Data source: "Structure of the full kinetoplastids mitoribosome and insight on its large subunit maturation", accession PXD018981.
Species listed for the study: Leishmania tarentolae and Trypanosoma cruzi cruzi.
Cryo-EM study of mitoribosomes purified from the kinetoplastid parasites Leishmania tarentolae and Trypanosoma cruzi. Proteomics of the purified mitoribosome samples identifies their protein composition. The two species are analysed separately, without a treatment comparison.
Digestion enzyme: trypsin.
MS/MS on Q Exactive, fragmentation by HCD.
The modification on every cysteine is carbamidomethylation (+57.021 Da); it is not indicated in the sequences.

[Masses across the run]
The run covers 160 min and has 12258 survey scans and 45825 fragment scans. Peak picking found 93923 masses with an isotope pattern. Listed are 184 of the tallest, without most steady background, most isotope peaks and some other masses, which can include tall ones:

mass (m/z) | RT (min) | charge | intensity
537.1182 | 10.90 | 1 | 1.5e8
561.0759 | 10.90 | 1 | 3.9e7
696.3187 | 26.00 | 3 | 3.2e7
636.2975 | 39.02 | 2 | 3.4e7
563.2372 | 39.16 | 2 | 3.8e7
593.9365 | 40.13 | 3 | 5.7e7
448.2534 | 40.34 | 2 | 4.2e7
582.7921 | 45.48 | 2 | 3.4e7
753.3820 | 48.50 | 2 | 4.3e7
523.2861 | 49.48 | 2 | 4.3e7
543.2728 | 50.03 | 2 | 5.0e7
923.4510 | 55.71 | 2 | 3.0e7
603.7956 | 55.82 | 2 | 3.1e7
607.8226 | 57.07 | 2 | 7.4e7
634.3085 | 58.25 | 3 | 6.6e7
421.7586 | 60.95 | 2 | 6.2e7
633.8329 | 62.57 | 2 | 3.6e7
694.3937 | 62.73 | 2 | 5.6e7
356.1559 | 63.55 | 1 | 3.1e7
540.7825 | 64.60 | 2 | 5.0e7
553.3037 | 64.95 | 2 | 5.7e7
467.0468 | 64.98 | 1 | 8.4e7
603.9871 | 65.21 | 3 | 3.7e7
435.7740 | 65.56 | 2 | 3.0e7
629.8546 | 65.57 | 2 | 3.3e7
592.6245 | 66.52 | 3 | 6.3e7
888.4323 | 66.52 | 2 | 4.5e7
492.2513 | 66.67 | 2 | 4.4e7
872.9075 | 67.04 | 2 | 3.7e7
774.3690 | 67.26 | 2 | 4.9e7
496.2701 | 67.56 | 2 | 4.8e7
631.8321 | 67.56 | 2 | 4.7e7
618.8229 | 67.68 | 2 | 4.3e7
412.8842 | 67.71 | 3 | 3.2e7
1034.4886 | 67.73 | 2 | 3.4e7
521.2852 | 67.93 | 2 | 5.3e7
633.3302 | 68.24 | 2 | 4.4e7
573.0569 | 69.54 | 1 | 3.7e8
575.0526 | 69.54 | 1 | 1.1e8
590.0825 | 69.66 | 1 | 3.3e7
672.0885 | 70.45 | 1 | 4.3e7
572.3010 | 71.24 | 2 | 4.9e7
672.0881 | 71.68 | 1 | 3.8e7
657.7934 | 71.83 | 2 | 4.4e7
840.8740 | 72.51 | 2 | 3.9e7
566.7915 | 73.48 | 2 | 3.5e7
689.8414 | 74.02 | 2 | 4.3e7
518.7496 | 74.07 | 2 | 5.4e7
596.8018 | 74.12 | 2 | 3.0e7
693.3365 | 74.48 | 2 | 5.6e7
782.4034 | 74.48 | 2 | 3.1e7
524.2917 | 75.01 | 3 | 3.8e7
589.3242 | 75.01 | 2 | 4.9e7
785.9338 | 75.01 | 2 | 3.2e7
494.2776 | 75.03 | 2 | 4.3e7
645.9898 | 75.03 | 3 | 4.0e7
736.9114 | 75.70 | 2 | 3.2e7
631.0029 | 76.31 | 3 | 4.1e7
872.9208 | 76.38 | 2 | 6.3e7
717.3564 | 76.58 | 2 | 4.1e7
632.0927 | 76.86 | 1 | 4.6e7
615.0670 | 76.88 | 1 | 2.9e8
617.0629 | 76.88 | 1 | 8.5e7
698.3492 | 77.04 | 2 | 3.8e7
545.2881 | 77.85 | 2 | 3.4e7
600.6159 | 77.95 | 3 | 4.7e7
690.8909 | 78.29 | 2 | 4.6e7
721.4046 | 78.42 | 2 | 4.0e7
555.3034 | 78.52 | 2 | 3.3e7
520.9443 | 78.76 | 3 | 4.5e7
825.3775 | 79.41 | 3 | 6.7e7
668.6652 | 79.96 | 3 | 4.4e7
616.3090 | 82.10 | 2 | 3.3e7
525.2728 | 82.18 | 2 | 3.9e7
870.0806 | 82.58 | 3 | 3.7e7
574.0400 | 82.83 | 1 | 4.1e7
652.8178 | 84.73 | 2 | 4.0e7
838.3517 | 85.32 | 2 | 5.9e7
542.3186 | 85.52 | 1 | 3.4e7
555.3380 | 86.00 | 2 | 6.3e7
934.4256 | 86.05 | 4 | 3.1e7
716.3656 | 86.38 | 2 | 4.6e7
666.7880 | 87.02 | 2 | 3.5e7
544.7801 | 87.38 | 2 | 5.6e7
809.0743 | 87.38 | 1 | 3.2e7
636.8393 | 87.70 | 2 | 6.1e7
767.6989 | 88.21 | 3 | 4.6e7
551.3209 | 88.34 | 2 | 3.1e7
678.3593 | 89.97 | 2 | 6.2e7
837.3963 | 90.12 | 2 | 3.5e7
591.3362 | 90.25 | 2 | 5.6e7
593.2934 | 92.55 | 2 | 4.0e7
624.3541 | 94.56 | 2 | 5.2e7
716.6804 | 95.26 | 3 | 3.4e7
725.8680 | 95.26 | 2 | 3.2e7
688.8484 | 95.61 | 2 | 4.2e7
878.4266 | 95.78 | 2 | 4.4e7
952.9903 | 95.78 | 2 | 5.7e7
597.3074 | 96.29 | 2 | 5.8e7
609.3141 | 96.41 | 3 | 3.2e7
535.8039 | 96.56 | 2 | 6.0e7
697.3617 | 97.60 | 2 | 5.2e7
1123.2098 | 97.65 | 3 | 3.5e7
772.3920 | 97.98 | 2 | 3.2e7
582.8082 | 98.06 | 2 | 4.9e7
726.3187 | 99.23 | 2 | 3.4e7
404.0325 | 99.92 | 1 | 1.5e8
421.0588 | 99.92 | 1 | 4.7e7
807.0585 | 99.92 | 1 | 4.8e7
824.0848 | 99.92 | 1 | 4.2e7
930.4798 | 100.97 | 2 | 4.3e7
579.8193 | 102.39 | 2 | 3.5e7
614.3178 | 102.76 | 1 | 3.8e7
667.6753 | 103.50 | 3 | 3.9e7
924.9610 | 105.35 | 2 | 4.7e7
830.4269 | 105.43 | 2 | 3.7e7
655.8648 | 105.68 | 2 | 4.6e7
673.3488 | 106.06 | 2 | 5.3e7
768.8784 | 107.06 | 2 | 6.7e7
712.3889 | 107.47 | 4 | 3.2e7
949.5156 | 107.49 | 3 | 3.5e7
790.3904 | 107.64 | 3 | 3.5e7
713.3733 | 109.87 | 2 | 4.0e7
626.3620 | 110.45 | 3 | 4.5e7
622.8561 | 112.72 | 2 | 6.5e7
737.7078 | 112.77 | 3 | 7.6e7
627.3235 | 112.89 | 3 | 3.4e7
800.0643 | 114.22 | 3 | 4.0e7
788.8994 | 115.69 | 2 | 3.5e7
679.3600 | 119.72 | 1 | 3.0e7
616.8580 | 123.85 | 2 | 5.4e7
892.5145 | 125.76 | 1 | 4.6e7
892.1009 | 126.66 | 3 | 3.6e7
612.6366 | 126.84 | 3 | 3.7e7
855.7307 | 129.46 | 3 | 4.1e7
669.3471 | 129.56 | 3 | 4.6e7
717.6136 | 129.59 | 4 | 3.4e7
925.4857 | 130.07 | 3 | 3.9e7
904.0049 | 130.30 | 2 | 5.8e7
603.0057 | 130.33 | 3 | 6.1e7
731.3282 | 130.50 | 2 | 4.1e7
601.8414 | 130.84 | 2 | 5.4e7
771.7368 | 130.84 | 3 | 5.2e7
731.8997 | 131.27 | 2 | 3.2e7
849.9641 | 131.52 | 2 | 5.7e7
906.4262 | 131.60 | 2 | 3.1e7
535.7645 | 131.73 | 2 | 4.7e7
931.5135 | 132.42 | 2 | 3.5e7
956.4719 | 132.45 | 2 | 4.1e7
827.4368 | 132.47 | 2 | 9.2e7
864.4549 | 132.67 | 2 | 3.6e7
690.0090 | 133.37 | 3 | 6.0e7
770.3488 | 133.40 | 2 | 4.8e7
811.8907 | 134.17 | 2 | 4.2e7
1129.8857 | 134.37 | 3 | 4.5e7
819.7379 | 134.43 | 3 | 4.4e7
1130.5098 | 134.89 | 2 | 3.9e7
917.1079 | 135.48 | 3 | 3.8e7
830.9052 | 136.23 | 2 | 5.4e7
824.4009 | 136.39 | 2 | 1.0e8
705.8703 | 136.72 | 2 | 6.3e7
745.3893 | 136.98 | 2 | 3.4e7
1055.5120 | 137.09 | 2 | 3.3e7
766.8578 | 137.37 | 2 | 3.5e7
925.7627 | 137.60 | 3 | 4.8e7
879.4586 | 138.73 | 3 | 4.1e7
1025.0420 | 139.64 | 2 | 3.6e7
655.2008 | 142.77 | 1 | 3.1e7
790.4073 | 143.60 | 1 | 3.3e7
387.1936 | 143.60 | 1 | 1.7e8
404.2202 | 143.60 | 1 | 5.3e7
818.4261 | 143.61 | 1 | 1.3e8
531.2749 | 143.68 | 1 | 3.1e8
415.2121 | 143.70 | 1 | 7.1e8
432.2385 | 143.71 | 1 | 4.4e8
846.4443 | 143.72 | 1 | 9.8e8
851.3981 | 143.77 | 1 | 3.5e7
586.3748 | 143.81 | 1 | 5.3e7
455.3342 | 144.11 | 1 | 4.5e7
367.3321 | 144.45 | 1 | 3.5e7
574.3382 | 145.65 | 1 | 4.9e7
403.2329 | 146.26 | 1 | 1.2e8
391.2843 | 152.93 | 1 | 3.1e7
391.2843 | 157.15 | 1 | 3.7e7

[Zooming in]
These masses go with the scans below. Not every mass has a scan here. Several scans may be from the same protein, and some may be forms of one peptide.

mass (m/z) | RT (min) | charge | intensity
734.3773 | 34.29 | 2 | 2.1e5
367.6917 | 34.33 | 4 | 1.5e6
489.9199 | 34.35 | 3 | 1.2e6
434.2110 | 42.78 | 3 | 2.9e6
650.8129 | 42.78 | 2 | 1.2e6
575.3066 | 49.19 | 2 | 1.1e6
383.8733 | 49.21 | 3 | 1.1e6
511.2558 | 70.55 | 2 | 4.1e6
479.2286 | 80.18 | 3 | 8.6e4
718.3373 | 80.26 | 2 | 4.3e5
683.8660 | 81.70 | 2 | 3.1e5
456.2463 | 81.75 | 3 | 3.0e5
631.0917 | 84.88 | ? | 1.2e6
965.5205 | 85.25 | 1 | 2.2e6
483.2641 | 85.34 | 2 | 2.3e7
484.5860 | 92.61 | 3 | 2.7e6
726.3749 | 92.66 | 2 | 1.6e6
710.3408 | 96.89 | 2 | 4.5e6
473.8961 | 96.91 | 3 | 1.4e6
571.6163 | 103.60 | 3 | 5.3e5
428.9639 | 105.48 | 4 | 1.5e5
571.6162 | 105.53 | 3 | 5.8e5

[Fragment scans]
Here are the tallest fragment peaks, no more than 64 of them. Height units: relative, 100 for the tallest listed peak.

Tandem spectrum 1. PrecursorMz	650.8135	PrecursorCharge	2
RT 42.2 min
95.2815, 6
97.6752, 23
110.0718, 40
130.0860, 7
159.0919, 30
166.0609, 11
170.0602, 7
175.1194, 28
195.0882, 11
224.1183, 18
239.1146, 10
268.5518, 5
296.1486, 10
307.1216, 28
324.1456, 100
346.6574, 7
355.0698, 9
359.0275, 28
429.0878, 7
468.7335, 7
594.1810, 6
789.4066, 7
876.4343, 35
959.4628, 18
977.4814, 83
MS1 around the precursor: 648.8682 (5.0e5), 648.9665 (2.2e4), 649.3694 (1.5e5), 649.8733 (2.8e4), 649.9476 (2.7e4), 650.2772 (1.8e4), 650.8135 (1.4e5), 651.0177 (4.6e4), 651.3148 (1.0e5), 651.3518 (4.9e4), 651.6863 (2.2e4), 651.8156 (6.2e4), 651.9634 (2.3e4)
Ranking:
1. WHTSYVNTHR (good, 90%)
From: LIM zinc-binding domain-containing protein (LtaPh_3003400, A0A640KMA2)
Matched peaks:
y(1) 175.12
y(6) 789.41
y(7) 876.43
y(8) 977.48
b(2) 324.15
y(8)-H2O 959.46
a(2) 296.15
int. HT 239.11
imm. H 110.07
imm. W 159.09

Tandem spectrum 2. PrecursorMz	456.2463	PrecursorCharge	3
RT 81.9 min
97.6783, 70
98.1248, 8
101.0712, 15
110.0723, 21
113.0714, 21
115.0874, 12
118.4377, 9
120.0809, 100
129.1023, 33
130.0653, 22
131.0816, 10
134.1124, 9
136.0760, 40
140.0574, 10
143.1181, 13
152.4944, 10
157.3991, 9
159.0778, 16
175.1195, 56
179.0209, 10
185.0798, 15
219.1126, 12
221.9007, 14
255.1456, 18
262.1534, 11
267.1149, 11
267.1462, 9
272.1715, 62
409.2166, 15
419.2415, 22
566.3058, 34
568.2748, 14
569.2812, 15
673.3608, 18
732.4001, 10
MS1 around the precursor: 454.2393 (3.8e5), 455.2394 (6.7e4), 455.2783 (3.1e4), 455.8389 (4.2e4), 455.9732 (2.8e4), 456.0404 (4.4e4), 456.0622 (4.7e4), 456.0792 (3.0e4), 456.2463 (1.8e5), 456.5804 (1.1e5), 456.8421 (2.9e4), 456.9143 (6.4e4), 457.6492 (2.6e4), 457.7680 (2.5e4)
Ranking:
1. TGSRLTGQFFPR (firm, 99%)
From: LIM zinc-binding domain-containing protein (LtaPh_3003400, A0A640KMA2)
Matched peaks:
y(1) 175.12
y(2) 272.17
y(3) 419.24
y(4) 566.31
b(2) 159.08
b(7) 673.36
y(2)-NH3 255.15
a(2) 131.08
imm. Q 101.07
imm. F 120.08

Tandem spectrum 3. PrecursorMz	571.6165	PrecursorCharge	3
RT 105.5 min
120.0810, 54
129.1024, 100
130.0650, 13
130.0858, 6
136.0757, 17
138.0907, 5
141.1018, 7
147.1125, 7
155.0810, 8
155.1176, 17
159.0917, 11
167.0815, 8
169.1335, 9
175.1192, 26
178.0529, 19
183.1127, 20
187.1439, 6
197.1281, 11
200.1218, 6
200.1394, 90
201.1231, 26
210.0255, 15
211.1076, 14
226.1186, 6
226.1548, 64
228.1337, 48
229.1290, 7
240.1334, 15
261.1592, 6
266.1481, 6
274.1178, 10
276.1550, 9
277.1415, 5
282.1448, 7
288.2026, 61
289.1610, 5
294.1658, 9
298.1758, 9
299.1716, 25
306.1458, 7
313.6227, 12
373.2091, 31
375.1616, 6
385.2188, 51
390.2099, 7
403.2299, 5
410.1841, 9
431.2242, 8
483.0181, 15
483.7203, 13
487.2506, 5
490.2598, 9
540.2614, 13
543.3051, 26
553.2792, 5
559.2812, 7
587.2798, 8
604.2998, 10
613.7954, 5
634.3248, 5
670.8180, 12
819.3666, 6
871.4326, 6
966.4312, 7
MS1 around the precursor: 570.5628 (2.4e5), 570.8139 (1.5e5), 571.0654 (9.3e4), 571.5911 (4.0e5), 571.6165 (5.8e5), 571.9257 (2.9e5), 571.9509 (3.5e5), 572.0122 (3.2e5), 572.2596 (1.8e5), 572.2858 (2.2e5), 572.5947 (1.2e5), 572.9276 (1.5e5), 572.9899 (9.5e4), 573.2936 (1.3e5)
Ranking:
1. HRHQMEFLFNPKE (firm, 99%)
From: LIM zinc-binding domain-containing protein (LtaPh_3003400, A0A640KMA2)
Matched peaks:
y(2) 276.16
y(3) 373.21
y(4) 487.25
y(5) 634.32
b(2) 294.17
b(3) 431.22
b(4) 559.28
b(6) 819.37
b(6)²⁺ 410.18
b(7) 966.43
b(7)²⁺ 483.72
b(8)²⁺ 540.26
b(9)²⁺ 613.80
b(10)²⁺ 670.82
b(2)-NH3 277.14
a(3) 403.23
imm. F 120.08

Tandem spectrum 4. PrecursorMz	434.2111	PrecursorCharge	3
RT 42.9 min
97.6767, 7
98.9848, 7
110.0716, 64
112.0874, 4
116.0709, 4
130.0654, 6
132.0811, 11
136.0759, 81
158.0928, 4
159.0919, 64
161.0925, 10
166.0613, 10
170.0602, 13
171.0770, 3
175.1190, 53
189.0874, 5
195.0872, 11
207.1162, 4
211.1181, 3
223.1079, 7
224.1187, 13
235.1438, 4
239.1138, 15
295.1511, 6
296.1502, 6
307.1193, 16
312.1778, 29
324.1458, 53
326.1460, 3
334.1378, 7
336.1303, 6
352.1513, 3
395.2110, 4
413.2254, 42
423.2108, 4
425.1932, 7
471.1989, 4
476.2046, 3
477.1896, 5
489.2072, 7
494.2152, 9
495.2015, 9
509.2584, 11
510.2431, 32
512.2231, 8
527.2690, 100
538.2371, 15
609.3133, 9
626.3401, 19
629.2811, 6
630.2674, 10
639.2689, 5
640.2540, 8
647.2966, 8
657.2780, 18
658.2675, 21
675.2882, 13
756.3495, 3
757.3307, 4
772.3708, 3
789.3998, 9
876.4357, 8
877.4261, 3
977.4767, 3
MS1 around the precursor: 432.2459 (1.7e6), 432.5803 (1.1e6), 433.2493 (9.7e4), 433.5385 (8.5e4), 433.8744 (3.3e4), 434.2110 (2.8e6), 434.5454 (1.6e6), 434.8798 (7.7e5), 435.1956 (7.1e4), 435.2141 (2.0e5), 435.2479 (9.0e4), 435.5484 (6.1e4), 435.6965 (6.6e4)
Same neutral mass as scan 1, at another charge. Shared peaks include scan 1's b(2), y(1), y(6), y(7) and y(8).
Ranking:
1. WHTSYVNTHR (firm, 99%)
From: LIM zinc-binding domain-containing protein (LtaPh_3003400, A0A640KMA2)
Matched peaks:
y(1) 175.12
y(2) 312.18
y(3) 413.23
y(3)²⁺ 207.12
y(4) 527.27
y(5) 626.34
y(6) 789.40
y(7) 876.44
y(8) 977.48
b(2) 324.15
b(3) 425.19
b(4) 512.22
b(5) 675.29
y(1)-NH3 158.09
y(2)-NH3 295.15
y(4)-H2O 509.26
y(4)-NH3 510.24
y(5)-NH3 609.31
y(6)-NH3 772.37
b(4)-H2O 494.22
b(5)-H2O 657.28
b(6)-H2O 756.35
a(2) 296.15
a(5) 647.30
int. TS-CO 161.09
int. TS-H2O 171.08
int. TS 189.09
int. HT-CO 211.12
int. HT 239.11
int. HTS 326.15
int. TSY-H2O 334.14
int. TSY 352.15
int. HTSY 489.21
imm. H 110.07
imm. R-NH3 112.09
imm. Y 136.08
imm. W 159.09

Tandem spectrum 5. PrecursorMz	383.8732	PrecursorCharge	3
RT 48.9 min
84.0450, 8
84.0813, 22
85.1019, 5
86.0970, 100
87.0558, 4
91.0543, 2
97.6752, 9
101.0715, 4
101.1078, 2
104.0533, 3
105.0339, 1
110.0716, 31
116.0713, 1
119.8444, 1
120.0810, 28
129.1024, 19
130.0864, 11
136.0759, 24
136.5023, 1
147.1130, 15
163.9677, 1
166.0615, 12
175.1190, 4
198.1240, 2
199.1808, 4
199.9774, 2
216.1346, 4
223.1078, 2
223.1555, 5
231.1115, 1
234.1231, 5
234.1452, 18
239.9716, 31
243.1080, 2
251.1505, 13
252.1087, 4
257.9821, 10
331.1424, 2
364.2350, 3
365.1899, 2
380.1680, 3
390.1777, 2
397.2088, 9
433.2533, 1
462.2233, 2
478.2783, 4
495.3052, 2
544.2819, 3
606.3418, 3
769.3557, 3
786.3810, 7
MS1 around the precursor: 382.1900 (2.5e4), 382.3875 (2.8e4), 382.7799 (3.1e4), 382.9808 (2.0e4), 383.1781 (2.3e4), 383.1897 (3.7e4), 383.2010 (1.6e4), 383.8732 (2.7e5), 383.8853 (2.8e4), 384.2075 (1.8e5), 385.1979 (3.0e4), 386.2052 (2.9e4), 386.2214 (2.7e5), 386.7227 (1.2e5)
Ranking:
1. IIHNQFYSK (firm, 99%)
From: LIM zinc-binding domain-containing protein (LtaPh_3003400, A0A640KMA2)
Matched peaks:
y(1) 147.11
y(2) 234.15
y(3) 397.21
y(4) 544.28
y(6) 786.38
y(7)²⁺ 462.22
b(3) 364.24
b(4) 478.28
b(5) 606.34
y(1)-H2O 129.10
y(1)-NH3 130.09
y(2)-H2O 216.13
y(6)-NH3 769.36
a(2) 199.18
int. IH-CO 223.16
int. NQ 243.11
int. IH 251.15
int. HN 252.11
int. HNQ 380.17
int. NQF 390.18
imm. Q-NH3 84.05
imm. K-NH3 84.08
imm. L/I 86.10
imm. N 87.06
imm. Q 101.07
imm. K 101.11
imm. H 110.07
imm. F 120.08
imm. Y 136.08

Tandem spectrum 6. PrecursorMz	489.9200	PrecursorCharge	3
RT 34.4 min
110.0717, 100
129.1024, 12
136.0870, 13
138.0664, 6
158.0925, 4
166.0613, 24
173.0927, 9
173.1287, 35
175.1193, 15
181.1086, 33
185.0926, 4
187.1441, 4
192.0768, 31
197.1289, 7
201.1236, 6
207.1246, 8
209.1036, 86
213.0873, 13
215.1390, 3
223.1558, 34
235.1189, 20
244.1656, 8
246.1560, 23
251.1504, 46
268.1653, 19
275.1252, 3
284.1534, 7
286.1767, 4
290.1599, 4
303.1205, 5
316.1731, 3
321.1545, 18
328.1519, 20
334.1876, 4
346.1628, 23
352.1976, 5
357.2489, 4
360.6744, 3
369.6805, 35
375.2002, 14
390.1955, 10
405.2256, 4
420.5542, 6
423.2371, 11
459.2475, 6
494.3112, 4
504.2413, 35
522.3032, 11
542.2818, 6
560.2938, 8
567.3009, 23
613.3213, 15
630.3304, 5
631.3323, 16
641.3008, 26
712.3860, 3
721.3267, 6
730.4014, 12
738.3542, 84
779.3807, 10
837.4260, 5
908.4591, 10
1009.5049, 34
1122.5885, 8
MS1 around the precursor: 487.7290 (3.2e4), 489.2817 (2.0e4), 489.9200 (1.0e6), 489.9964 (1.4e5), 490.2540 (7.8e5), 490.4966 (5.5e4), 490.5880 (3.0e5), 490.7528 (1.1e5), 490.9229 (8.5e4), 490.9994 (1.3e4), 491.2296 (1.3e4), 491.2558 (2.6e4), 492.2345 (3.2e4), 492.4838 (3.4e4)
Ranking:
1. AHHLTAVPHEEAR (firm, 99%)
From: LIM zinc-binding domain-containing protein (LtaPh_3003400, A0A640KMA2)
Matched peaks:
y(1) 175.12
y(2) 246.16
y(3) 375.20
y(4) 504.24
y(5) 641.30
y(5)²⁺ 321.15
y(6) 738.35
y(6)²⁺ 369.68
y(7) 837.43
y(8) 908.46
y(9) 1009.50
y(10) 1122.59
y(11)²⁺ 630.33
y(11)³⁺ 420.55
b(2) 209.10
b(3) 346.16
b(4) 459.25
b(5) 560.29
b(6) 631.33
b(6)²⁺ 316.17
b(7) 730.40
y(1)-NH3 158.09
y(6)-NH3 721.33
y(6)-H2O²⁺ 360.67
b(3)-H2O 328.15
b(5)-H2O 542.28
b(6)-H2O 613.32
b(7)-H2O 712.39
b(8)-H2O²⁺ 405.23
a(2) 181.11
int. TA 173.09
int. LT-CO 187.14
int. VP 197.13
int. PH-CO 207.12
int. LT 215.14
int. HL-CO 223.16
int. PH 235.12
int. HL 251.15
int. AVP 268.17
int. HH 275.13
int. LTA 286.18
int. VPH 334.19
int. HLT 352.20
int. HLTA 423.24
imm. H 110.07

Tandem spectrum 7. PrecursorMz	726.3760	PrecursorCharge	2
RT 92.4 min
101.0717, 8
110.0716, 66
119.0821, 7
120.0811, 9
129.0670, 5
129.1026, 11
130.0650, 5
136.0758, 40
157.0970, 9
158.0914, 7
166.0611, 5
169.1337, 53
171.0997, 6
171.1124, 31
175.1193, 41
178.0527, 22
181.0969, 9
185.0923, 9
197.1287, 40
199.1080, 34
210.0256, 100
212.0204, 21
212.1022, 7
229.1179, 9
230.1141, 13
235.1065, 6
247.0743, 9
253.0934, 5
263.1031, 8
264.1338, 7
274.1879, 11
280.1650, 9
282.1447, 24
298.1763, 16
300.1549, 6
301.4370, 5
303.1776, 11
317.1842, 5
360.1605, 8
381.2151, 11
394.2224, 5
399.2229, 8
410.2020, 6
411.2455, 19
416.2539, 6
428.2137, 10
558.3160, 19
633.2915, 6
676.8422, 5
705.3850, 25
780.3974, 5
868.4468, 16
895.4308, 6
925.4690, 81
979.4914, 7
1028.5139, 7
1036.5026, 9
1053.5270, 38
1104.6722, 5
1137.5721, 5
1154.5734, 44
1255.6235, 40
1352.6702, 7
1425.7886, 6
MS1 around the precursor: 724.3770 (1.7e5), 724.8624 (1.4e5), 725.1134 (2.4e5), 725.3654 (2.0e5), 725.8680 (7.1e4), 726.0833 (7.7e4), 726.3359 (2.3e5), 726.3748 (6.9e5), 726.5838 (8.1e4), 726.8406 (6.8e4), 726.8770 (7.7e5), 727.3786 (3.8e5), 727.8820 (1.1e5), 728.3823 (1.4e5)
Ranking:
1. VPTTQGYFFHVR (firm, 99%)
From: LIM zinc-binding domain-containing protein (LtaPh_3003400, A0A640KMA2)
Matched peaks:
y(1) 175.12
y(2) 274.19
y(3) 411.25
y(4) 558.32
y(5) 705.39
y(6) 868.45
y(7) 925.47
y(8) 1053.53
y(9) 1154.57
y(10) 1255.62
y(11) 1352.67
y(11)²⁺ 676.84
b(2) 197.13
b(3) 298.18
b(4) 399.22
y(1)-NH3 158.09
y(3)-NH3 394.22
y(8)-NH3 1036.50
b(3)-H2O 280.17
b(4)-H2O 381.22
a(2) 169.13
int. PT-CO 171.11
int. PT-H2O 181.10
int. PT 199.11
int. TQ-H2O 212.10
int. TQ 230.11
int. PTT-H2O 282.14
int. PTT 300.15
int. PTTQ 428.21
imm. Q 101.07
imm. H 110.07
imm. F 120.08
imm. Y 136.08

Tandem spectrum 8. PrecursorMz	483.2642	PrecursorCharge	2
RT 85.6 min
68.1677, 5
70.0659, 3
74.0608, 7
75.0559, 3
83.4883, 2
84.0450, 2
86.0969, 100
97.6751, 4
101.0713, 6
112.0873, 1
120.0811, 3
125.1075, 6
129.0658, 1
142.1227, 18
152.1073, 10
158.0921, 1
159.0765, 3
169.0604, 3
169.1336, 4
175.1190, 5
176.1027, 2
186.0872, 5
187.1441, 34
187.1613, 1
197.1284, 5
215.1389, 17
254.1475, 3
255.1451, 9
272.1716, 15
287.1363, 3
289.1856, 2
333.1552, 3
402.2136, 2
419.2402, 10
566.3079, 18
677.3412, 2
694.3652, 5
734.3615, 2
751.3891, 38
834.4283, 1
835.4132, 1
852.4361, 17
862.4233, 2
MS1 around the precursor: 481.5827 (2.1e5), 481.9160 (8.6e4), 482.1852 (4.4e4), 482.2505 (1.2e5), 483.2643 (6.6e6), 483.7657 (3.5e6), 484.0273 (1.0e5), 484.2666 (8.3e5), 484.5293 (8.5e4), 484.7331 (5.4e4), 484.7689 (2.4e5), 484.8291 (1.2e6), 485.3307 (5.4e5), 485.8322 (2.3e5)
Relative to scan 2, the neutral mass is about 401.20 Da lighter. Recurring here: scan 2's y(1), y(2), y(3) and y(4).
Ranking:
1. LTGQFFPR (firm, 99%)
From: LIM zinc-binding domain-containing protein (LtaPh_3003400, A0A640KMA2)
Matched peaks:
y(1) 175.12
y(2) 272.17
y(3) 419.24
y(4) 566.31
y(6) 751.39
y(7) 852.44
b(2) 215.14
y(1)-NH3 158.09
y(2)-NH3 255.15
y(3)-NH3 402.21
y(6)-NH3 734.36
y(7)-H2O 834.43
y(7)-NH3 835.41
b(2)-H2O 197.13
b(3)-H2O 254.15
a(2) 187.14
int. TG 159.08
int. GQ 186.09
int. TGQ 287.14
int. GQF 333.16
imm. P 70.07
imm. T 74.06
imm. Q-NH3 84.05
imm. L/I 86.10
imm. Q 101.07
imm. R-NH3 112.09
imm. F 120.08

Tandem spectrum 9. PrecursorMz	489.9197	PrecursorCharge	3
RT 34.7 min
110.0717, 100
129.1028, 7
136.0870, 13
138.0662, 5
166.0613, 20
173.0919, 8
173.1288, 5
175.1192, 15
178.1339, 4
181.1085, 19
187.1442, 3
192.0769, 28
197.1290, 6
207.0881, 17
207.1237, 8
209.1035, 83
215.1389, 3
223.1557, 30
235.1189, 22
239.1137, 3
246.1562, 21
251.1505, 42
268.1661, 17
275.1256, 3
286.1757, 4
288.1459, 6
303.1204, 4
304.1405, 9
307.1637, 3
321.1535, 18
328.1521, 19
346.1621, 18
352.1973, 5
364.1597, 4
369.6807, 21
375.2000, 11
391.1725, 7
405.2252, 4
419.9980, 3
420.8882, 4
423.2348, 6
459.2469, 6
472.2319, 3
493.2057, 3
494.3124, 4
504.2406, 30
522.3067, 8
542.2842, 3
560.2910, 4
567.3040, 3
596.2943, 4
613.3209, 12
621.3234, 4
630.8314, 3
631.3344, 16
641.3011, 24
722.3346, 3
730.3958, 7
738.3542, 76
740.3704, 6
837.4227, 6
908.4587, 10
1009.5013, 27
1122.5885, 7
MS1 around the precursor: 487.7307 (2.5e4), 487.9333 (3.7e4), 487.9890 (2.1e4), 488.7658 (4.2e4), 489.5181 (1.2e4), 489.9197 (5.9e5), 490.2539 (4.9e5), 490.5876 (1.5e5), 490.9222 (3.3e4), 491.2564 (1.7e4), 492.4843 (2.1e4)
The same precursor as scan 6 and at about the same time. Shared peaks include that scan's y(5), y(5)²⁺, y(6), y(6)²⁺, y(7), y(8), y(9) and y(10).
Ranking:
1. AHHLTAVPHEEAR (firm, 99%)
From: LIM zinc-binding domain-containing protein (LtaPh_3003400, A0A640KMA2)
Matched peaks:
y(1) 175.12
y(2) 246.16
y(3) 375.20
y(4) 504.24
y(5) 641.30
y(5)²⁺ 321.15
y(6) 738.35
y(6)²⁺ 369.68
y(7) 837.42
y(8) 908.46
y(9) 1009.50
y(10) 1122.59
b(2) 209.10
b(3) 346.16
b(4) 459.25
b(5) 560.29
b(6) 631.33
b(7) 730.40
y(11)-H2O²⁺ 621.32
b(3)-H2O 328.15
b(5)-H2O 542.28
b(6)-H2O 613.32
b(6)-H2O²⁺ 307.16
b(8)-H2O²⁺ 405.23
a(2) 181.11
int. TA 173.09
int. LT-CO 187.14
int. VP 197.13
int. PH-CO 207.12
int. LT 215.14
int. HL-CO 223.16
int. PH 235.12
int. HL 251.15
int. AVP 268.17
int. HH 275.13
int. LTA 286.18
int. HLT 352.20
int. PHE 364.16
int. HLTA 423.23
int. PHEE 493.21
imm. H 110.07

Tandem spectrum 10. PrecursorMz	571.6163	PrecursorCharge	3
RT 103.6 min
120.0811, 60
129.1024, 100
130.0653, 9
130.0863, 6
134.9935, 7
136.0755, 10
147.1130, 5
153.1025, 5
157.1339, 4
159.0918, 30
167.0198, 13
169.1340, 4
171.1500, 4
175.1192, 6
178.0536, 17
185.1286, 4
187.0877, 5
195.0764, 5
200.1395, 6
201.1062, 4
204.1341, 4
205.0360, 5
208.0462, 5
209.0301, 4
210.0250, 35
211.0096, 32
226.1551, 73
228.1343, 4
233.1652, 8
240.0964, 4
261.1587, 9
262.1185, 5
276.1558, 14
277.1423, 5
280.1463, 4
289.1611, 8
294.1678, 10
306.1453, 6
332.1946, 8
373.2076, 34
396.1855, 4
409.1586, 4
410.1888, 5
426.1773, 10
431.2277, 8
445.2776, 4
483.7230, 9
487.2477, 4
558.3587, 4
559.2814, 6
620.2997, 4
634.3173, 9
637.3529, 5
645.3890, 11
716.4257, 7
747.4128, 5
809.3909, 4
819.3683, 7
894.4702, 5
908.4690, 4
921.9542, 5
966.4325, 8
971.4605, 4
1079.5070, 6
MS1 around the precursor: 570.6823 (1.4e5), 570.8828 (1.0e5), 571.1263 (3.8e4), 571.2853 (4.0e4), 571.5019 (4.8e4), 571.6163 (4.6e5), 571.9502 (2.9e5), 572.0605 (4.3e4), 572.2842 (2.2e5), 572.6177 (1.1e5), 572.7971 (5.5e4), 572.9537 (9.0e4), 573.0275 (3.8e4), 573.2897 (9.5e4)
The same precursor as scan 3, but 2 min earlier. Recurring here: that scan's b(6), b(6)²⁺, b(7), b(7)²⁺, y(2), y(3), y(4) and y(5).
Ranking:
1. HRHQMEFLFNPKE (firm, 99%)
From: LIM zinc-binding domain-containing protein (LtaPh_3003400, A0A640KMA2)
Matched peaks:
y(2) 276.16
y(3) 373.21
y(4) 487.25
y(5) 634.32
y(6) 747.41
y(7) 894.47
b(2) 294.17
b(3) 431.23
b(4) 559.28
b(4)²⁺ 280.15
b(6) 819.37
b(6)²⁺ 410.19
b(7) 966.43
b(7)²⁺ 483.72
b(8) 1079.51
b(2)-NH3 277.14
imm. F 120.08

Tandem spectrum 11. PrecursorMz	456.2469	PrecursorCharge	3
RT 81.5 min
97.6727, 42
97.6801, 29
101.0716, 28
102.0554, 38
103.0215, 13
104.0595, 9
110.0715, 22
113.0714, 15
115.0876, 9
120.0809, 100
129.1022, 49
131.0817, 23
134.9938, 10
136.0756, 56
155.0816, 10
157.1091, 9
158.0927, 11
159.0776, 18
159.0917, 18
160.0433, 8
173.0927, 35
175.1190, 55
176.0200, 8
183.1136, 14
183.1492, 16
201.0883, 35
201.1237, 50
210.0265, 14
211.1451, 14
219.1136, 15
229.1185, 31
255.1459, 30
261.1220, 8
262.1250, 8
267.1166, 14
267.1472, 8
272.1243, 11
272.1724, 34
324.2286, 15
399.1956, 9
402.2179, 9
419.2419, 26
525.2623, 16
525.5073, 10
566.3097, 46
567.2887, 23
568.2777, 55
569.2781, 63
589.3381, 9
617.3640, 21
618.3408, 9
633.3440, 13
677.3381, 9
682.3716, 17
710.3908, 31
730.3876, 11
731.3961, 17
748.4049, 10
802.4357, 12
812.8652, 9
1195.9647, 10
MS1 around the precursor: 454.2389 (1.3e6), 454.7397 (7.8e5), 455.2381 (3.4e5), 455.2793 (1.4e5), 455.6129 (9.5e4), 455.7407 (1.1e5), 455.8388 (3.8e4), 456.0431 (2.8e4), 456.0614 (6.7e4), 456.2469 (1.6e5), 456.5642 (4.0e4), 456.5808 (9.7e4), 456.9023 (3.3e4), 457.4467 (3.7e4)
Same precursor as scan 2 and at about the same time. Recurring here: that scan's b(2), y(1), y(2), y(3) and y(4).
Ranking:
1. TGSRLTGQFFPR (firm, 99%)
From: LIM zinc-binding domain-containing protein (LtaPh_3003400, A0A640KMA2)
Matched peaks:
y(1) 175.12
y(2) 272.17
y(3) 419.24
y(4) 566.31
y(11)²⁺ 633.34
b(2) 159.08
y(1)-H2O 157.11
y(1)-NH3 158.09
y(2)-NH3 255.15
y(3)-NH3 402.22
y(5)-NH3 677.34
a(2) 131.08
imm. Q 101.07
imm. F 120.08

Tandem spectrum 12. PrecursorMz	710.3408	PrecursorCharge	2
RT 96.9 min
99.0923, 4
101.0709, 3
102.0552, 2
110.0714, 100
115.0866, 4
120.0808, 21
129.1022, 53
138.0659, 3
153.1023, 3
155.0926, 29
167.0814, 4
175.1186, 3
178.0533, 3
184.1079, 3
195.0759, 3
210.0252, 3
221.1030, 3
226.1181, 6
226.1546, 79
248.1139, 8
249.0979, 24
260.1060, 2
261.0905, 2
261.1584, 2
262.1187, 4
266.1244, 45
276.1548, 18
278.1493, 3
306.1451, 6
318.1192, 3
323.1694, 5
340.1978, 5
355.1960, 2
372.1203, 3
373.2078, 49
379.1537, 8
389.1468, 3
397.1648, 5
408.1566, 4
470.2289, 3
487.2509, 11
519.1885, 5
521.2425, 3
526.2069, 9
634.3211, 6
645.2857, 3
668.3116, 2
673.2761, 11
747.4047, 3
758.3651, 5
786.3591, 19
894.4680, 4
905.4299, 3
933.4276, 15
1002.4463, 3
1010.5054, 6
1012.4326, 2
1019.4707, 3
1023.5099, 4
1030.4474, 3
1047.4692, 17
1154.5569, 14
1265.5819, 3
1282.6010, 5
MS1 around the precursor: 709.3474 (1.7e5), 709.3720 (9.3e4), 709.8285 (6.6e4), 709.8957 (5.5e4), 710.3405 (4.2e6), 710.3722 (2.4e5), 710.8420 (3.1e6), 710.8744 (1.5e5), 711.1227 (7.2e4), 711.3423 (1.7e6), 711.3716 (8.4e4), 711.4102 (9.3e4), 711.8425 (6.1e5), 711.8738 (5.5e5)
Against scan 10, the neutral mass is about 293.16 Da lighter. The peaks in common include scan 10's y(2), y(3), y(4), y(5), y(6) and y(7). Moved by the same mass: scan 10's b(4) to 266.12 (b(2) here), b(6) to 526.21 (b(4) here), b(7) to 673.28 (b(5) here), b(8) to 786.36 (b(6) here).
Ranking:
1. HQMEFLFNPKE (firm, 99%)
From: LIM zinc-binding domain-containing protein (LtaPh_3003400, A0A640KMA2)
Matched peaks:
y(2) 276.15
y(3) 373.21
y(4) 487.25
y(5) 634.32
y(6) 747.40
y(7) 894.47
y(8) 1023.51
y(9) 1154.56
y(10) 1282.60
b(2) 266.12
b(3) 397.16
b(4) 526.21
b(5) 673.28
b(6) 786.36
b(7) 933.43
b(8) 1047.47
y(3)-H2O 355.20
y(4)-NH3 470.23
y(10)-NH3 1265.58
b(2)-H2O 248.11
b(2)-NH3 249.10
b(3)-H2O 379.15
b(8)-NH3 1030.45
a(6) 758.37
a(7) 905.43
a(8) 1019.47
int. PK 226.15
int. QM 260.11
int. ME 261.09
int. FL 261.16
int. FN 262.12
int. NPK 340.20
int. QME 389.15
int. MEF 408.16
int. MEFL 521.24
imm. Q 101.07
imm. E 102.06
imm. H 110.07
imm. F 120.08

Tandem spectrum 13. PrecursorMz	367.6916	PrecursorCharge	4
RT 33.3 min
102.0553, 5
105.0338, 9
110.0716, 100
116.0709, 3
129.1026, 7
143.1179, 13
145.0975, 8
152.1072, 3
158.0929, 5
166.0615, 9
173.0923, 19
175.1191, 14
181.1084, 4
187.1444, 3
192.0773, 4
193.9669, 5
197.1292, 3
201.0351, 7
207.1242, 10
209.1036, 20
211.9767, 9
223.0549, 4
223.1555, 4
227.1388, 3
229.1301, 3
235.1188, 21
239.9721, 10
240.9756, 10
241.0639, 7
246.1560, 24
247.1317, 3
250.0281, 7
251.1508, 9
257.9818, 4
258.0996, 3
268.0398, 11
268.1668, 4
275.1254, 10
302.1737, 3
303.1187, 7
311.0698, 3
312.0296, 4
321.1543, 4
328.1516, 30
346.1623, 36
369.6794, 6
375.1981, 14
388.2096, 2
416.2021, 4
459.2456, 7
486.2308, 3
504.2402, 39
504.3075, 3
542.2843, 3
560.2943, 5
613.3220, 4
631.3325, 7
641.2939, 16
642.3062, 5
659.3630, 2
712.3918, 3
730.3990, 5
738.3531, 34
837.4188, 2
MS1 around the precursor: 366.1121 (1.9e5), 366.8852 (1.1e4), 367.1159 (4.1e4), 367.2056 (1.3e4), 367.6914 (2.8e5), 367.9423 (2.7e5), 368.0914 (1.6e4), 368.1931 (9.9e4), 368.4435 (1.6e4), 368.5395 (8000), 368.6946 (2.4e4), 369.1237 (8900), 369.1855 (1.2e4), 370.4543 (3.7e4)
The same neutral mass as scan 9, in a different charge state. Shared peaks include that scan's y(2), y(3), y(4), y(5), y(5)²⁺, y(6), y(6)²⁺ and y(7).
Ranking:
1. AHHLTAVPHEEAR (firm, 99%)
From: LIM zinc-binding domain-containing protein (LtaPh_3003400, A0A640KMA2)
Matched peaks:
y(1) 175.12
y(2) 246.16
y(3) 375.20
y(4) 504.24
y(5) 641.29
y(5)²⁺ 321.15
y(6) 738.35
y(6)²⁺ 369.68
y(7) 837.42
b(2) 209.10
b(3) 346.16
b(4) 459.25
b(5) 560.29
b(6) 631.33
b(7) 730.40
y(1)-NH3 158.09
y(2)-NH3 229.13
y(4)-H2O 486.23
b(3)-H2O 328.15
b(5)-H2O 542.28
b(6)-H2O 613.32
b(7)-H2O 712.39
a(2) 181.11
int. TA-CO 145.10
int. TA 173.09
int. VP 197.13
int. PH-CO 207.12
int. HL-CO 223.16
int. PH 235.12
int. HH-CO 247.13
int. HL 251.15
int. AVP 268.17
int. HH 275.13
int. HHL 388.21
imm. E 102.06
imm. H 110.07

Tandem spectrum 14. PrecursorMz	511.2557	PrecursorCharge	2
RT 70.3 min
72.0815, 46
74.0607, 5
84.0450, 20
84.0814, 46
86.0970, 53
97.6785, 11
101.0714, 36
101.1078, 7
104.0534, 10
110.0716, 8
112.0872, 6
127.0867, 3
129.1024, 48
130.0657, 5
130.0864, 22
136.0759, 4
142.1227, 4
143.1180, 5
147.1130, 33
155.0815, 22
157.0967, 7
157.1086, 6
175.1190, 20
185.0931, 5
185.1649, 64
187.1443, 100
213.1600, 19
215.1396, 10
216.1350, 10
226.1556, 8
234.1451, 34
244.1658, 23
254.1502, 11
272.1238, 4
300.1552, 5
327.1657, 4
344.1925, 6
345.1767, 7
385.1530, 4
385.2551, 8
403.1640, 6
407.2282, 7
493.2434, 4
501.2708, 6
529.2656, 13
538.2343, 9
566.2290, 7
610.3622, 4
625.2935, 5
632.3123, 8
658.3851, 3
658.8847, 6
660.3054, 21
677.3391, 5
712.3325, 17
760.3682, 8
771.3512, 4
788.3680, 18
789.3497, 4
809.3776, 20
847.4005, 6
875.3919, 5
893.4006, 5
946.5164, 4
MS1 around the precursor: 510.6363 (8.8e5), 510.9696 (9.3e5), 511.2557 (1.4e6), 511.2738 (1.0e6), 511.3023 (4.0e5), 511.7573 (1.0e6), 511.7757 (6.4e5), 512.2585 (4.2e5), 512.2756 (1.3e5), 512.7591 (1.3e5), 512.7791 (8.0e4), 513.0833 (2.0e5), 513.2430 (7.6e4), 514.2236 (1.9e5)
Ranking:
1. RWWMQSK (firm, 98%)
From: LIM zinc-binding domain-containing protein (LtaPh_3003400, A0A640KMA2)
Matched peaks:
y(1) 147.11
y(2) 234.15
y(4) 493.24
b(3) 529.27
b(4) 660.31
b(5) 788.37
b(6) 875.39
y(1)-H2O 129.10
y(1)-NH3 130.09
y(2)-H2O 216.14
y(3)-H2O 344.19
y(3)-NH3 345.18
y(6)-H2O 847.40
a(3) 501.27
a(4) 632.31
a(5) 760.37
imm. Q-NH3 84.05
imm. K-NH3 84.08
imm. Q 101.07
imm. K 101.11
imm. M 104.05
imm. R-NH3 112.09

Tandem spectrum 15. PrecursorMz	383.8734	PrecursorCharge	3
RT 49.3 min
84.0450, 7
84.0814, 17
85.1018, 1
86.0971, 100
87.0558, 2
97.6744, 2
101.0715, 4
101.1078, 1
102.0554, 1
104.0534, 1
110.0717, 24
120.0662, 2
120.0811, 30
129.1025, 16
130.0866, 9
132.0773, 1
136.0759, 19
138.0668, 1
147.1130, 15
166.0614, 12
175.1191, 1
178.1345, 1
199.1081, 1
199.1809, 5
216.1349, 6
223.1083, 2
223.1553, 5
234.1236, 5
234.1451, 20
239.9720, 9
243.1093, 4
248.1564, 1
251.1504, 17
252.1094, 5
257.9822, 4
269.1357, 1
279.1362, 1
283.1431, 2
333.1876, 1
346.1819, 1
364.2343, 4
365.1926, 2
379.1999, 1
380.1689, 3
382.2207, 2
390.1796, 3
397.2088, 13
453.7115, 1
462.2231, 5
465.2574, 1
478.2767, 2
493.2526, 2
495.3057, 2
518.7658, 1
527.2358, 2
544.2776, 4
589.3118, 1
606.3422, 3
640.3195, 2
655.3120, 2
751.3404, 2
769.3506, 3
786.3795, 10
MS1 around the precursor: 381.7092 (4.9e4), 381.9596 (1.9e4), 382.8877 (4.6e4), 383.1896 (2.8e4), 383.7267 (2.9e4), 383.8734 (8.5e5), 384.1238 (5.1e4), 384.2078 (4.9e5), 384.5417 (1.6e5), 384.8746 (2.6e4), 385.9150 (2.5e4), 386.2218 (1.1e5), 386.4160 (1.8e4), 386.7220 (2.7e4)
The same precursor as scan 5 and at about the same time. The peaks in common include that scan's b(4), b(5), y(1), y(2), y(3), y(4), y(6) and y(7)²⁺.
Ranking:
1. IIHNQFYSK (firm, 99%)
From: LIM zinc-binding domain-containing protein (LtaPh_3003400, A0A640KMA2)
Matched peaks:
y(1) 147.11
y(2) 234.15
y(3) 397.21
y(3)²⁺ 199.11
y(4) 544.28
y(6) 786.38
y(7)²⁺ 462.22
y(8)²⁺ 518.77
y(8)³⁺ 346.18
b(3) 364.23
b(4) 478.28
b(5) 606.34
y(1)-H2O 129.10
y(1)-NH3 130.09
y(2)-H2O 216.13
y(3)-H2O 379.20
y(5)-NH3 655.31
y(6)-NH3 769.35
y(7)-NH3²⁺ 453.71
b(5)-NH3 589.31
b(8)-H2O²⁺ 493.25
a(2) 199.18
int. IH-CO 223.16
int. NQ 243.11
int. IH 251.15
int. HN 252.11
int. IHN 365.19
int. HNQ 380.17
int. NQF 390.18
int. HNQF 527.24
imm. Q-NH3 84.05
imm. K-NH3 84.08
imm. L/I 86.10
imm. N 87.06
imm. Q 101.07
imm. K 101.11
imm. H 110.07
imm. F 120.08
imm. Y 136.08

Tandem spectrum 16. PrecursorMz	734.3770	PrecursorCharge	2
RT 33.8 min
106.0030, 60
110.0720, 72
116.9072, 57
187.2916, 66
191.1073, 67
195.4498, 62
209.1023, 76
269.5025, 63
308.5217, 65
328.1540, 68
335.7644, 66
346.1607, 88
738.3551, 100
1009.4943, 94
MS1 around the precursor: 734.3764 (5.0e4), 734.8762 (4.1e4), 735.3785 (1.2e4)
Same neutral mass as scan 6, at another charge. The peaks in common include scan 6's b(2), b(3), y(6) and y(9).
Ranking:
1. AHHLTAVPHEEAR (good, 90%)
From: LIM zinc-binding domain-containing protein (LtaPh_3003400, A0A640KMA2)
Matched peaks:
y(6) 738.36
y(9) 1009.49
b(2) 209.10
b(3) 346.16
b(3)-H2O 328.15
imm. H 110.07

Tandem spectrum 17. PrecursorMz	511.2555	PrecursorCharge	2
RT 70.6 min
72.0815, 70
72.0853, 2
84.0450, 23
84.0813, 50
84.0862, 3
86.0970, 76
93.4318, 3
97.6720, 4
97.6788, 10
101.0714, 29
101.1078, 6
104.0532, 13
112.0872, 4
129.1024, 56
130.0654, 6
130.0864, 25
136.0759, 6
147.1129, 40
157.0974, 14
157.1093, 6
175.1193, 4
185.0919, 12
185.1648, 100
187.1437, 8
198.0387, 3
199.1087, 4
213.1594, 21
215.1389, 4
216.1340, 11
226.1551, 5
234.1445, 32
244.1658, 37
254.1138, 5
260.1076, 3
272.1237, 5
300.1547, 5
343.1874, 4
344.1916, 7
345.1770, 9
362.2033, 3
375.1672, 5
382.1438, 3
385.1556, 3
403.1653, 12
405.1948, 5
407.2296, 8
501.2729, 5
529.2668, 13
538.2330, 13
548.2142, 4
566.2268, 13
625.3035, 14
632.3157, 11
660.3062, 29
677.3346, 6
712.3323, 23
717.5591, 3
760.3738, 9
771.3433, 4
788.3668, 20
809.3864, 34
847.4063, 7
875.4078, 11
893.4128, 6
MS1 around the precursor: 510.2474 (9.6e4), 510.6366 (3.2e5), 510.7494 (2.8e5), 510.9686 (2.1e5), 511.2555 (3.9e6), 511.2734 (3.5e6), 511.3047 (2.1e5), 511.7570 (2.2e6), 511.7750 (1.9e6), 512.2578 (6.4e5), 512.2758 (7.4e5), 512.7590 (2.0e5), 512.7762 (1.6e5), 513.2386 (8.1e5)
Same precursor as scan 14 and at about the same time. The peaks in common include that scan's b(3), b(4), b(5), y(1) and y(2).
Ranking:
1. RWWMQSK (firm, 99%)
From: LIM zinc-binding domain-containing protein (LtaPh_3003400, A0A640KMA2)
Matched peaks:
y(1) 147.11
y(2) 234.14
y(3) 362.20
b(2) 343.19
b(3) 529.27
b(4) 660.31
b(5) 788.37
y(1)-H2O 129.10
y(1)-NH3 130.09
y(2)-H2O 216.13
y(3)-H2O 344.19
y(3)-NH3 345.18
b(5)-NH3 771.34
a(3) 501.27
a(4) 632.32
a(5) 760.37
imm. Q-NH3 84.05
imm. K-NH3 84.08
imm. Q 101.07
imm. K 101.11
imm. M 104.05
imm. R-NH3 112.09
Looks chimeric with: VLPSSMYPK (2+), giving b(2) 213.16, y(2) 244.17, y(3) 407.23, y(5) 625.30, y(6) 712.33, y(7) 809.39

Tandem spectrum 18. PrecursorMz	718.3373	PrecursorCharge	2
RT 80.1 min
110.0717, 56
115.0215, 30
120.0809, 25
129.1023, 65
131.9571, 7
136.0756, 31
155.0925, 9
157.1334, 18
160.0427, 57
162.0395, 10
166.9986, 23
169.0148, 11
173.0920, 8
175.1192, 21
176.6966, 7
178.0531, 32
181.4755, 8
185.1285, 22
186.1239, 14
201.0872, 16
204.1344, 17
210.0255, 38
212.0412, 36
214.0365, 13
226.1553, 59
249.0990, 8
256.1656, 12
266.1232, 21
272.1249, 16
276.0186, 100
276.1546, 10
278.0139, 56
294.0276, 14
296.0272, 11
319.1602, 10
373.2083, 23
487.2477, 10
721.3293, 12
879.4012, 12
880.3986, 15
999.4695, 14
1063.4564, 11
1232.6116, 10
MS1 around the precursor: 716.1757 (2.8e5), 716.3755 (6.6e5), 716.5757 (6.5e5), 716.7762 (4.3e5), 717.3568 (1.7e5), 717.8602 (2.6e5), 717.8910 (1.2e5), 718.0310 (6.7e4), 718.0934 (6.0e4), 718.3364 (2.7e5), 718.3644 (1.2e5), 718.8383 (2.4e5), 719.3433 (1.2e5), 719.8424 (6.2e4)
Compared with scan 12, this peptide measures about 15.99 Da heavier. Shared peaks include scan 12's b(2), y(2), y(3) and y(4). Moved by the same mass: that scan's b(8) to 1063.46.
Ranking:
1. HQM(ox)EFLFNPKE (good, 90%)
From: LIM zinc-binding domain-containing protein (LtaPh_3003400, A0A640KMA2)
Matched peaks:
y(2) 276.15
y(3) 373.21
y(4) 487.25
b(2) 266.12
b(8) 1063.46
b(2)-NH3 249.10
imm. H 110.07
imm. F 120.08

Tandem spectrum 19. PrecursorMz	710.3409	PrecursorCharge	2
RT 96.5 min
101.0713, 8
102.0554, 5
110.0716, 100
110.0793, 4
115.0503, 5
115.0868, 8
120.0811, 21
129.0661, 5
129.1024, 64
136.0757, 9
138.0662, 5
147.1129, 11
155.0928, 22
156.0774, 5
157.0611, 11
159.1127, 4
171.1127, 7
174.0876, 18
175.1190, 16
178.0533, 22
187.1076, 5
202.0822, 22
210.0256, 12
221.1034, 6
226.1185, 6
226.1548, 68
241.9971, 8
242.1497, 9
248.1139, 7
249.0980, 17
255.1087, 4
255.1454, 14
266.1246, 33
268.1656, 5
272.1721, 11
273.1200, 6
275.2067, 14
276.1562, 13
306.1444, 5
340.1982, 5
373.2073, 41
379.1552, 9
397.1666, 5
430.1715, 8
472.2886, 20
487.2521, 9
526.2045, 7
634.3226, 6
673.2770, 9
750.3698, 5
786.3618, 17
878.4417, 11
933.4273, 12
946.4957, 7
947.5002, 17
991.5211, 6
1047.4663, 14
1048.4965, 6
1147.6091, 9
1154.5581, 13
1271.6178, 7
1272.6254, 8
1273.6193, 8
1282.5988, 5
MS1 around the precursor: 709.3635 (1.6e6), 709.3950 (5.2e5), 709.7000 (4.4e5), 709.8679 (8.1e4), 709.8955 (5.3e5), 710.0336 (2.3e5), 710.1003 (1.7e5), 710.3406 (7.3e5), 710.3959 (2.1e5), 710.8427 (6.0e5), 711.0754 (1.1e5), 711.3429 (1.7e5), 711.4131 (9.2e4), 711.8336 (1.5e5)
Same precursor as scan 12 and at about the same time. Recurring here: that scan's b(7), b(8), y(2), y(3), y(4), y(5), y(9) and y(10).
Ranking:
1. HQMEFLFNPKE (firm, 99%)
From: LIM zinc-binding domain-containing protein (LtaPh_3003400, A0A640KMA2)
Matched peaks:
y(2) 276.16
y(3) 373.21
y(4) 487.25
y(5) 634.32
y(9) 1154.56
y(10) 1282.60
b(2) 266.12
b(3) 397.17
b(4) 526.20
b(5) 673.28
b(6) 786.36
b(7) 933.43
b(8) 1047.47
b(10) 1272.63
b(2)-H2O 248.11
b(2)-NH3 249.10
b(3)-H2O 379.16
int. NPK 340.20
imm. Q 101.07
imm. E 102.06
imm. H 110.07
imm. F 120.08
b(10)+i 1273.62

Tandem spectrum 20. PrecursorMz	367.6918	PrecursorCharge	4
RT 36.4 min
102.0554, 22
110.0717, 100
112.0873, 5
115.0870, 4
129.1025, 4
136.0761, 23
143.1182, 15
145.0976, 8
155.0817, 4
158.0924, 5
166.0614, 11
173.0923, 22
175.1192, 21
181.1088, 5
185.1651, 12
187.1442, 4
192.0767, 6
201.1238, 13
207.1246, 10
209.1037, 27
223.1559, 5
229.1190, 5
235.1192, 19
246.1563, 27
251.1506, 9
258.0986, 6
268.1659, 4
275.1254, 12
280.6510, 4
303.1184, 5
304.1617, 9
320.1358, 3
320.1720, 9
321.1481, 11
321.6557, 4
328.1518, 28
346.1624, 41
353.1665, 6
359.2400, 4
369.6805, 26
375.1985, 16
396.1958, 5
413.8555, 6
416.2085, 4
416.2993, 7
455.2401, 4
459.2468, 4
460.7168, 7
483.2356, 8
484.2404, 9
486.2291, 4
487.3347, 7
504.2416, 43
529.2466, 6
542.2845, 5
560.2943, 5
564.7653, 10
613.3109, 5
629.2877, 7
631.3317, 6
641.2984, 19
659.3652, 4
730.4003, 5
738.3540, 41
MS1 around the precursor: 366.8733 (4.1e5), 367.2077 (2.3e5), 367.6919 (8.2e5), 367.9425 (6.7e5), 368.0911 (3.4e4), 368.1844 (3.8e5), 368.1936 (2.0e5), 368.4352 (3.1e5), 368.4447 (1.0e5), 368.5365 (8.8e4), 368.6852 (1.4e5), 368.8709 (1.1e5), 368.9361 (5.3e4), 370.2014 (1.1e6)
Same neutral mass as scan 6, in a different charge state, but 2 min later. Shared peaks include scan 6's b(7), y(1), y(2), y(3), y(4), y(5), y(6) and y(6)²⁺.
Ranking:
1. AHHLTAVPHEEAR (firm, 99%)
From: LIM zinc-binding domain-containing protein (LtaPh_3003400, A0A640KMA2)
Matched peaks:
y(1) 175.12
y(2) 246.16
y(3) 375.20
y(4) 504.24
y(5) 641.30
y(6) 738.35
y(6)²⁺ 369.68
b(2) 209.10
b(3) 346.16
b(4) 459.25
b(5) 560.29
b(5)²⁺ 280.65
b(6) 631.33
b(7) 730.40
y(1)-NH3 158.09
y(4)-H2O 486.23
b(3)-H2O 328.15
b(5)-H2O 542.28
a(2) 181.11
int. TA-CO 145.10
int. TA-H2O 155.08
int. TA 173.09
int. PH-CO 207.12
int. HL-CO 223.16
int. PH 235.12
int. HL 251.15
int. AVP 268.17
int. HH 275.13
imm. E 102.06
imm. H 110.07
imm. R-NH3 112.09

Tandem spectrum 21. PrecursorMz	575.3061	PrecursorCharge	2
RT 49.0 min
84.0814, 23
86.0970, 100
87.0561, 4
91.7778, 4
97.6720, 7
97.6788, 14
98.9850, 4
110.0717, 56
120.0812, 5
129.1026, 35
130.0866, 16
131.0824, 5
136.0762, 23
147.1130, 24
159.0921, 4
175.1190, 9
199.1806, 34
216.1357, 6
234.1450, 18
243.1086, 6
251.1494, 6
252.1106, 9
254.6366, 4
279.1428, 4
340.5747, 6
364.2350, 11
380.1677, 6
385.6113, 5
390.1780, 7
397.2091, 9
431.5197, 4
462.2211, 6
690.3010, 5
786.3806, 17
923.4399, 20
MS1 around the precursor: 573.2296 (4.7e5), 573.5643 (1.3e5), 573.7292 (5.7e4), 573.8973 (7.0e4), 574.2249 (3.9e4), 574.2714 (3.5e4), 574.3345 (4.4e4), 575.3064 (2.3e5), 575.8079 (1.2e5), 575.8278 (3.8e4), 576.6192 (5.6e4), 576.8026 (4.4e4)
The same neutral mass as scan 5, at another charge and at about the same time. The peaks in common include scan 5's b(3), y(1), y(2), y(3), y(6) and y(7)²⁺.
Ranking:
1. IIHNQFYSK (firm, 99%)
From: LIM zinc-binding domain-containing protein (LtaPh_3003400, A0A640KMA2)
Matched peaks:
y(1) 147.11
y(2) 234.15
y(3) 397.21
y(6) 786.38
y(7) 923.44
y(7)²⁺ 462.22
b(3) 364.24
y(1)-H2O 129.10
y(1)-NH3 130.09
y(2)-H2O 216.14
a(2) 199.18
int. NQ 243.11
int. IH 251.15
int. HN 252.11
int. HNQ 380.17
int. NQF 390.18
imm. K-NH3 84.08
imm. L/I 86.10
imm. N 87.06
imm. H 110.07
imm. F 120.08
imm. Y 136.08

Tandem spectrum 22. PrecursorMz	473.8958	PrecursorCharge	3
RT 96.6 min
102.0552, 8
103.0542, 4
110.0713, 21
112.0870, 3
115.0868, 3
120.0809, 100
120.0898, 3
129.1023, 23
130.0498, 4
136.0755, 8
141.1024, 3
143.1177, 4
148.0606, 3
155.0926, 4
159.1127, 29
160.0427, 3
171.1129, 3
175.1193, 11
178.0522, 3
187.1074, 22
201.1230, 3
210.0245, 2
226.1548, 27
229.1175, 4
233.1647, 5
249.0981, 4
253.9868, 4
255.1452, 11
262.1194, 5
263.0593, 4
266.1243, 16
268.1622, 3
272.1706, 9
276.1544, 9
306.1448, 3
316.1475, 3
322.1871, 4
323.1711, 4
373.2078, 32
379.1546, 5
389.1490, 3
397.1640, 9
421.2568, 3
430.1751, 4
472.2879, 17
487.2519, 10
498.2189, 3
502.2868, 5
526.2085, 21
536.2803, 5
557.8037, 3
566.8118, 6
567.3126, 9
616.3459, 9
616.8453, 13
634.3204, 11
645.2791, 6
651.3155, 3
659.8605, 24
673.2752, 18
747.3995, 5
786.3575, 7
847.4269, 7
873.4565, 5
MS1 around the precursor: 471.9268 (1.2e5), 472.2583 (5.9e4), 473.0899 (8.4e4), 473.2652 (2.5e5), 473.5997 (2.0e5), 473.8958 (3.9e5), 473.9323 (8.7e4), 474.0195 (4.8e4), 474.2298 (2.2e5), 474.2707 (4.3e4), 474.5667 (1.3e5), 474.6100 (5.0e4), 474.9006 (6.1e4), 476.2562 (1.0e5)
Same neutral mass as scan 12, at another charge and at about the same time. Recurring here: that scan's b(4), b(5), b(6), y(2), y(3), y(4), y(5) and y(6).
Ranking:
1. HQMEFLFNPKE (firm, 99%)
From: LIM zinc-binding domain-containing protein (LtaPh_3003400, A0A640KMA2)
Matched peaks:
y(1) 148.06
y(2) 276.15
y(3) 373.21
y(3)²⁺ 187.11
y(4) 487.25
y(5) 634.32
y(6) 747.40
b(2) 266.12
b(3) 397.16
b(4) 526.21
b(5) 673.28
b(6) 786.36
y(1)-H2O 130.05
b(2)-NH3 249.10
b(3)-H2O 379.15
a(5) 645.28
int. PK 226.15
int. FN 262.12
int. QME 389.15
imm. E 102.06
imm. H 110.07
imm. F 120.08

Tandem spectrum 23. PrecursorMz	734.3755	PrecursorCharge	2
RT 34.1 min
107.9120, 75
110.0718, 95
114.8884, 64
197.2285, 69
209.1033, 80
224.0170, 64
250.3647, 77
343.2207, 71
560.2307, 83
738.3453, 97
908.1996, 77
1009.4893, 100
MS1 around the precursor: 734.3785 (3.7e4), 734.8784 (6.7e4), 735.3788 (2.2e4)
The same neutral mass as scan 9, at another charge. Recurring here: scan 9's b(2), y(6) and y(9).
Ranking:
1. AHHLTAVPHEEAR (good, 90%)
From: LIM zinc-binding domain-containing protein (LtaPh_3003400, A0A640KMA2)
Matched peaks:
y(6) 738.35
y(9) 1009.49
b(2) 209.10
imm. H 110.07

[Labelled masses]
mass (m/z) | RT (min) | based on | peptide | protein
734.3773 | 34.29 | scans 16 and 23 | AHHLTAVPHEEAR | LIM zinc-binding domain-containing protein (A0A640KMA2)
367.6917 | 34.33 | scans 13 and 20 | AHHLTAVPHEEAR | LIM zinc-binding domain-containing protein (A0A640KMA2)
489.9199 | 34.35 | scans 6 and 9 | AHHLTAVPHEEAR | LIM zinc-binding domain-containing protein (A0A640KMA2)
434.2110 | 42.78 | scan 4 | WHTSYVNTHR | LIM zinc-binding domain-containing protein (A0A640KMA2)
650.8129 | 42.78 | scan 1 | WHTSYVNTHR | LIM zinc-binding domain-containing protein (A0A640KMA2)
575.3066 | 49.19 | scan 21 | IIHNQFYSK | LIM zinc-binding domain-containing protein (A0A640KMA2)
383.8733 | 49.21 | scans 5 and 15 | IIHNQFYSK | LIM zinc-binding domain-containing protein (A0A640KMA2)
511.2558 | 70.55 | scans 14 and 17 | RWWMQSK | LIM zinc-binding domain-containing protein (A0A640KMA2)
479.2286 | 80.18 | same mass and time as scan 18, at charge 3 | HQM(ox)EFLFNPKE | LIM zinc-binding domain-containing protein (A0A640KMA2)
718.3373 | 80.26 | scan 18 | HQM(ox)EFLFNPKE | LIM zinc-binding domain-containing protein (A0A640KMA2)
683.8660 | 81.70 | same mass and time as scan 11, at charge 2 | TGSRLTGQFFPR | LIM zinc-binding domain-containing protein (A0A640KMA2)
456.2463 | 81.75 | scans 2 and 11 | TGSRLTGQFFPR | LIM zinc-binding domain-containing protein (A0A640KMA2)
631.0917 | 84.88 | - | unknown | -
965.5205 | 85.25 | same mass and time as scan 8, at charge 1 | LTGQFFPR | LIM zinc-binding domain-containing protein (A0A640KMA2)
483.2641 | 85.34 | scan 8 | LTGQFFPR | LIM zinc-binding domain-containing protein (A0A640KMA2)
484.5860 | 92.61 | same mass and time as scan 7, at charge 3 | VPTTQGYFFHVR | LIM zinc-binding domain-containing protein (A0A640KMA2)
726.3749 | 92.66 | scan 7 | VPTTQGYFFHVR | LIM zinc-binding domain-containing protein (A0A640KMA2)
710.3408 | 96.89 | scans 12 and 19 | HQMEFLFNPKE | LIM zinc-binding domain-containing protein (A0A640KMA2)
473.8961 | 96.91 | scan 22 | HQMEFLFNPKE | LIM zinc-binding domain-containing protein (A0A640KMA2)
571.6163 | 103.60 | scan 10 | HRHQMEFLFNPKE | LIM zinc-binding domain-containing protein (A0A640KMA2)
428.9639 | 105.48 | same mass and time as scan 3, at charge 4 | HRHQMEFLFNPKE | LIM zinc-binding domain-containing protein (A0A640KMA2)
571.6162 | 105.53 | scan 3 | HRHQMEFLFNPKE | LIM zinc-binding domain-containing protein (A0A640KMA2)

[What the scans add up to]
- Scans 1, 2, 3, 4, 5, 6, 7, 8, 9, 10, 11, 12, 13, 14, 15, 16, 17, 18, 19, 20, 21, 22 and 23: 9 peptides of LIM zinc-binding domain-containing protein (LtaPh_3003400, A0A640KMA2). These scans cover residues 66-85, 134-145, 156-164 and 186-220 of its 220 residues.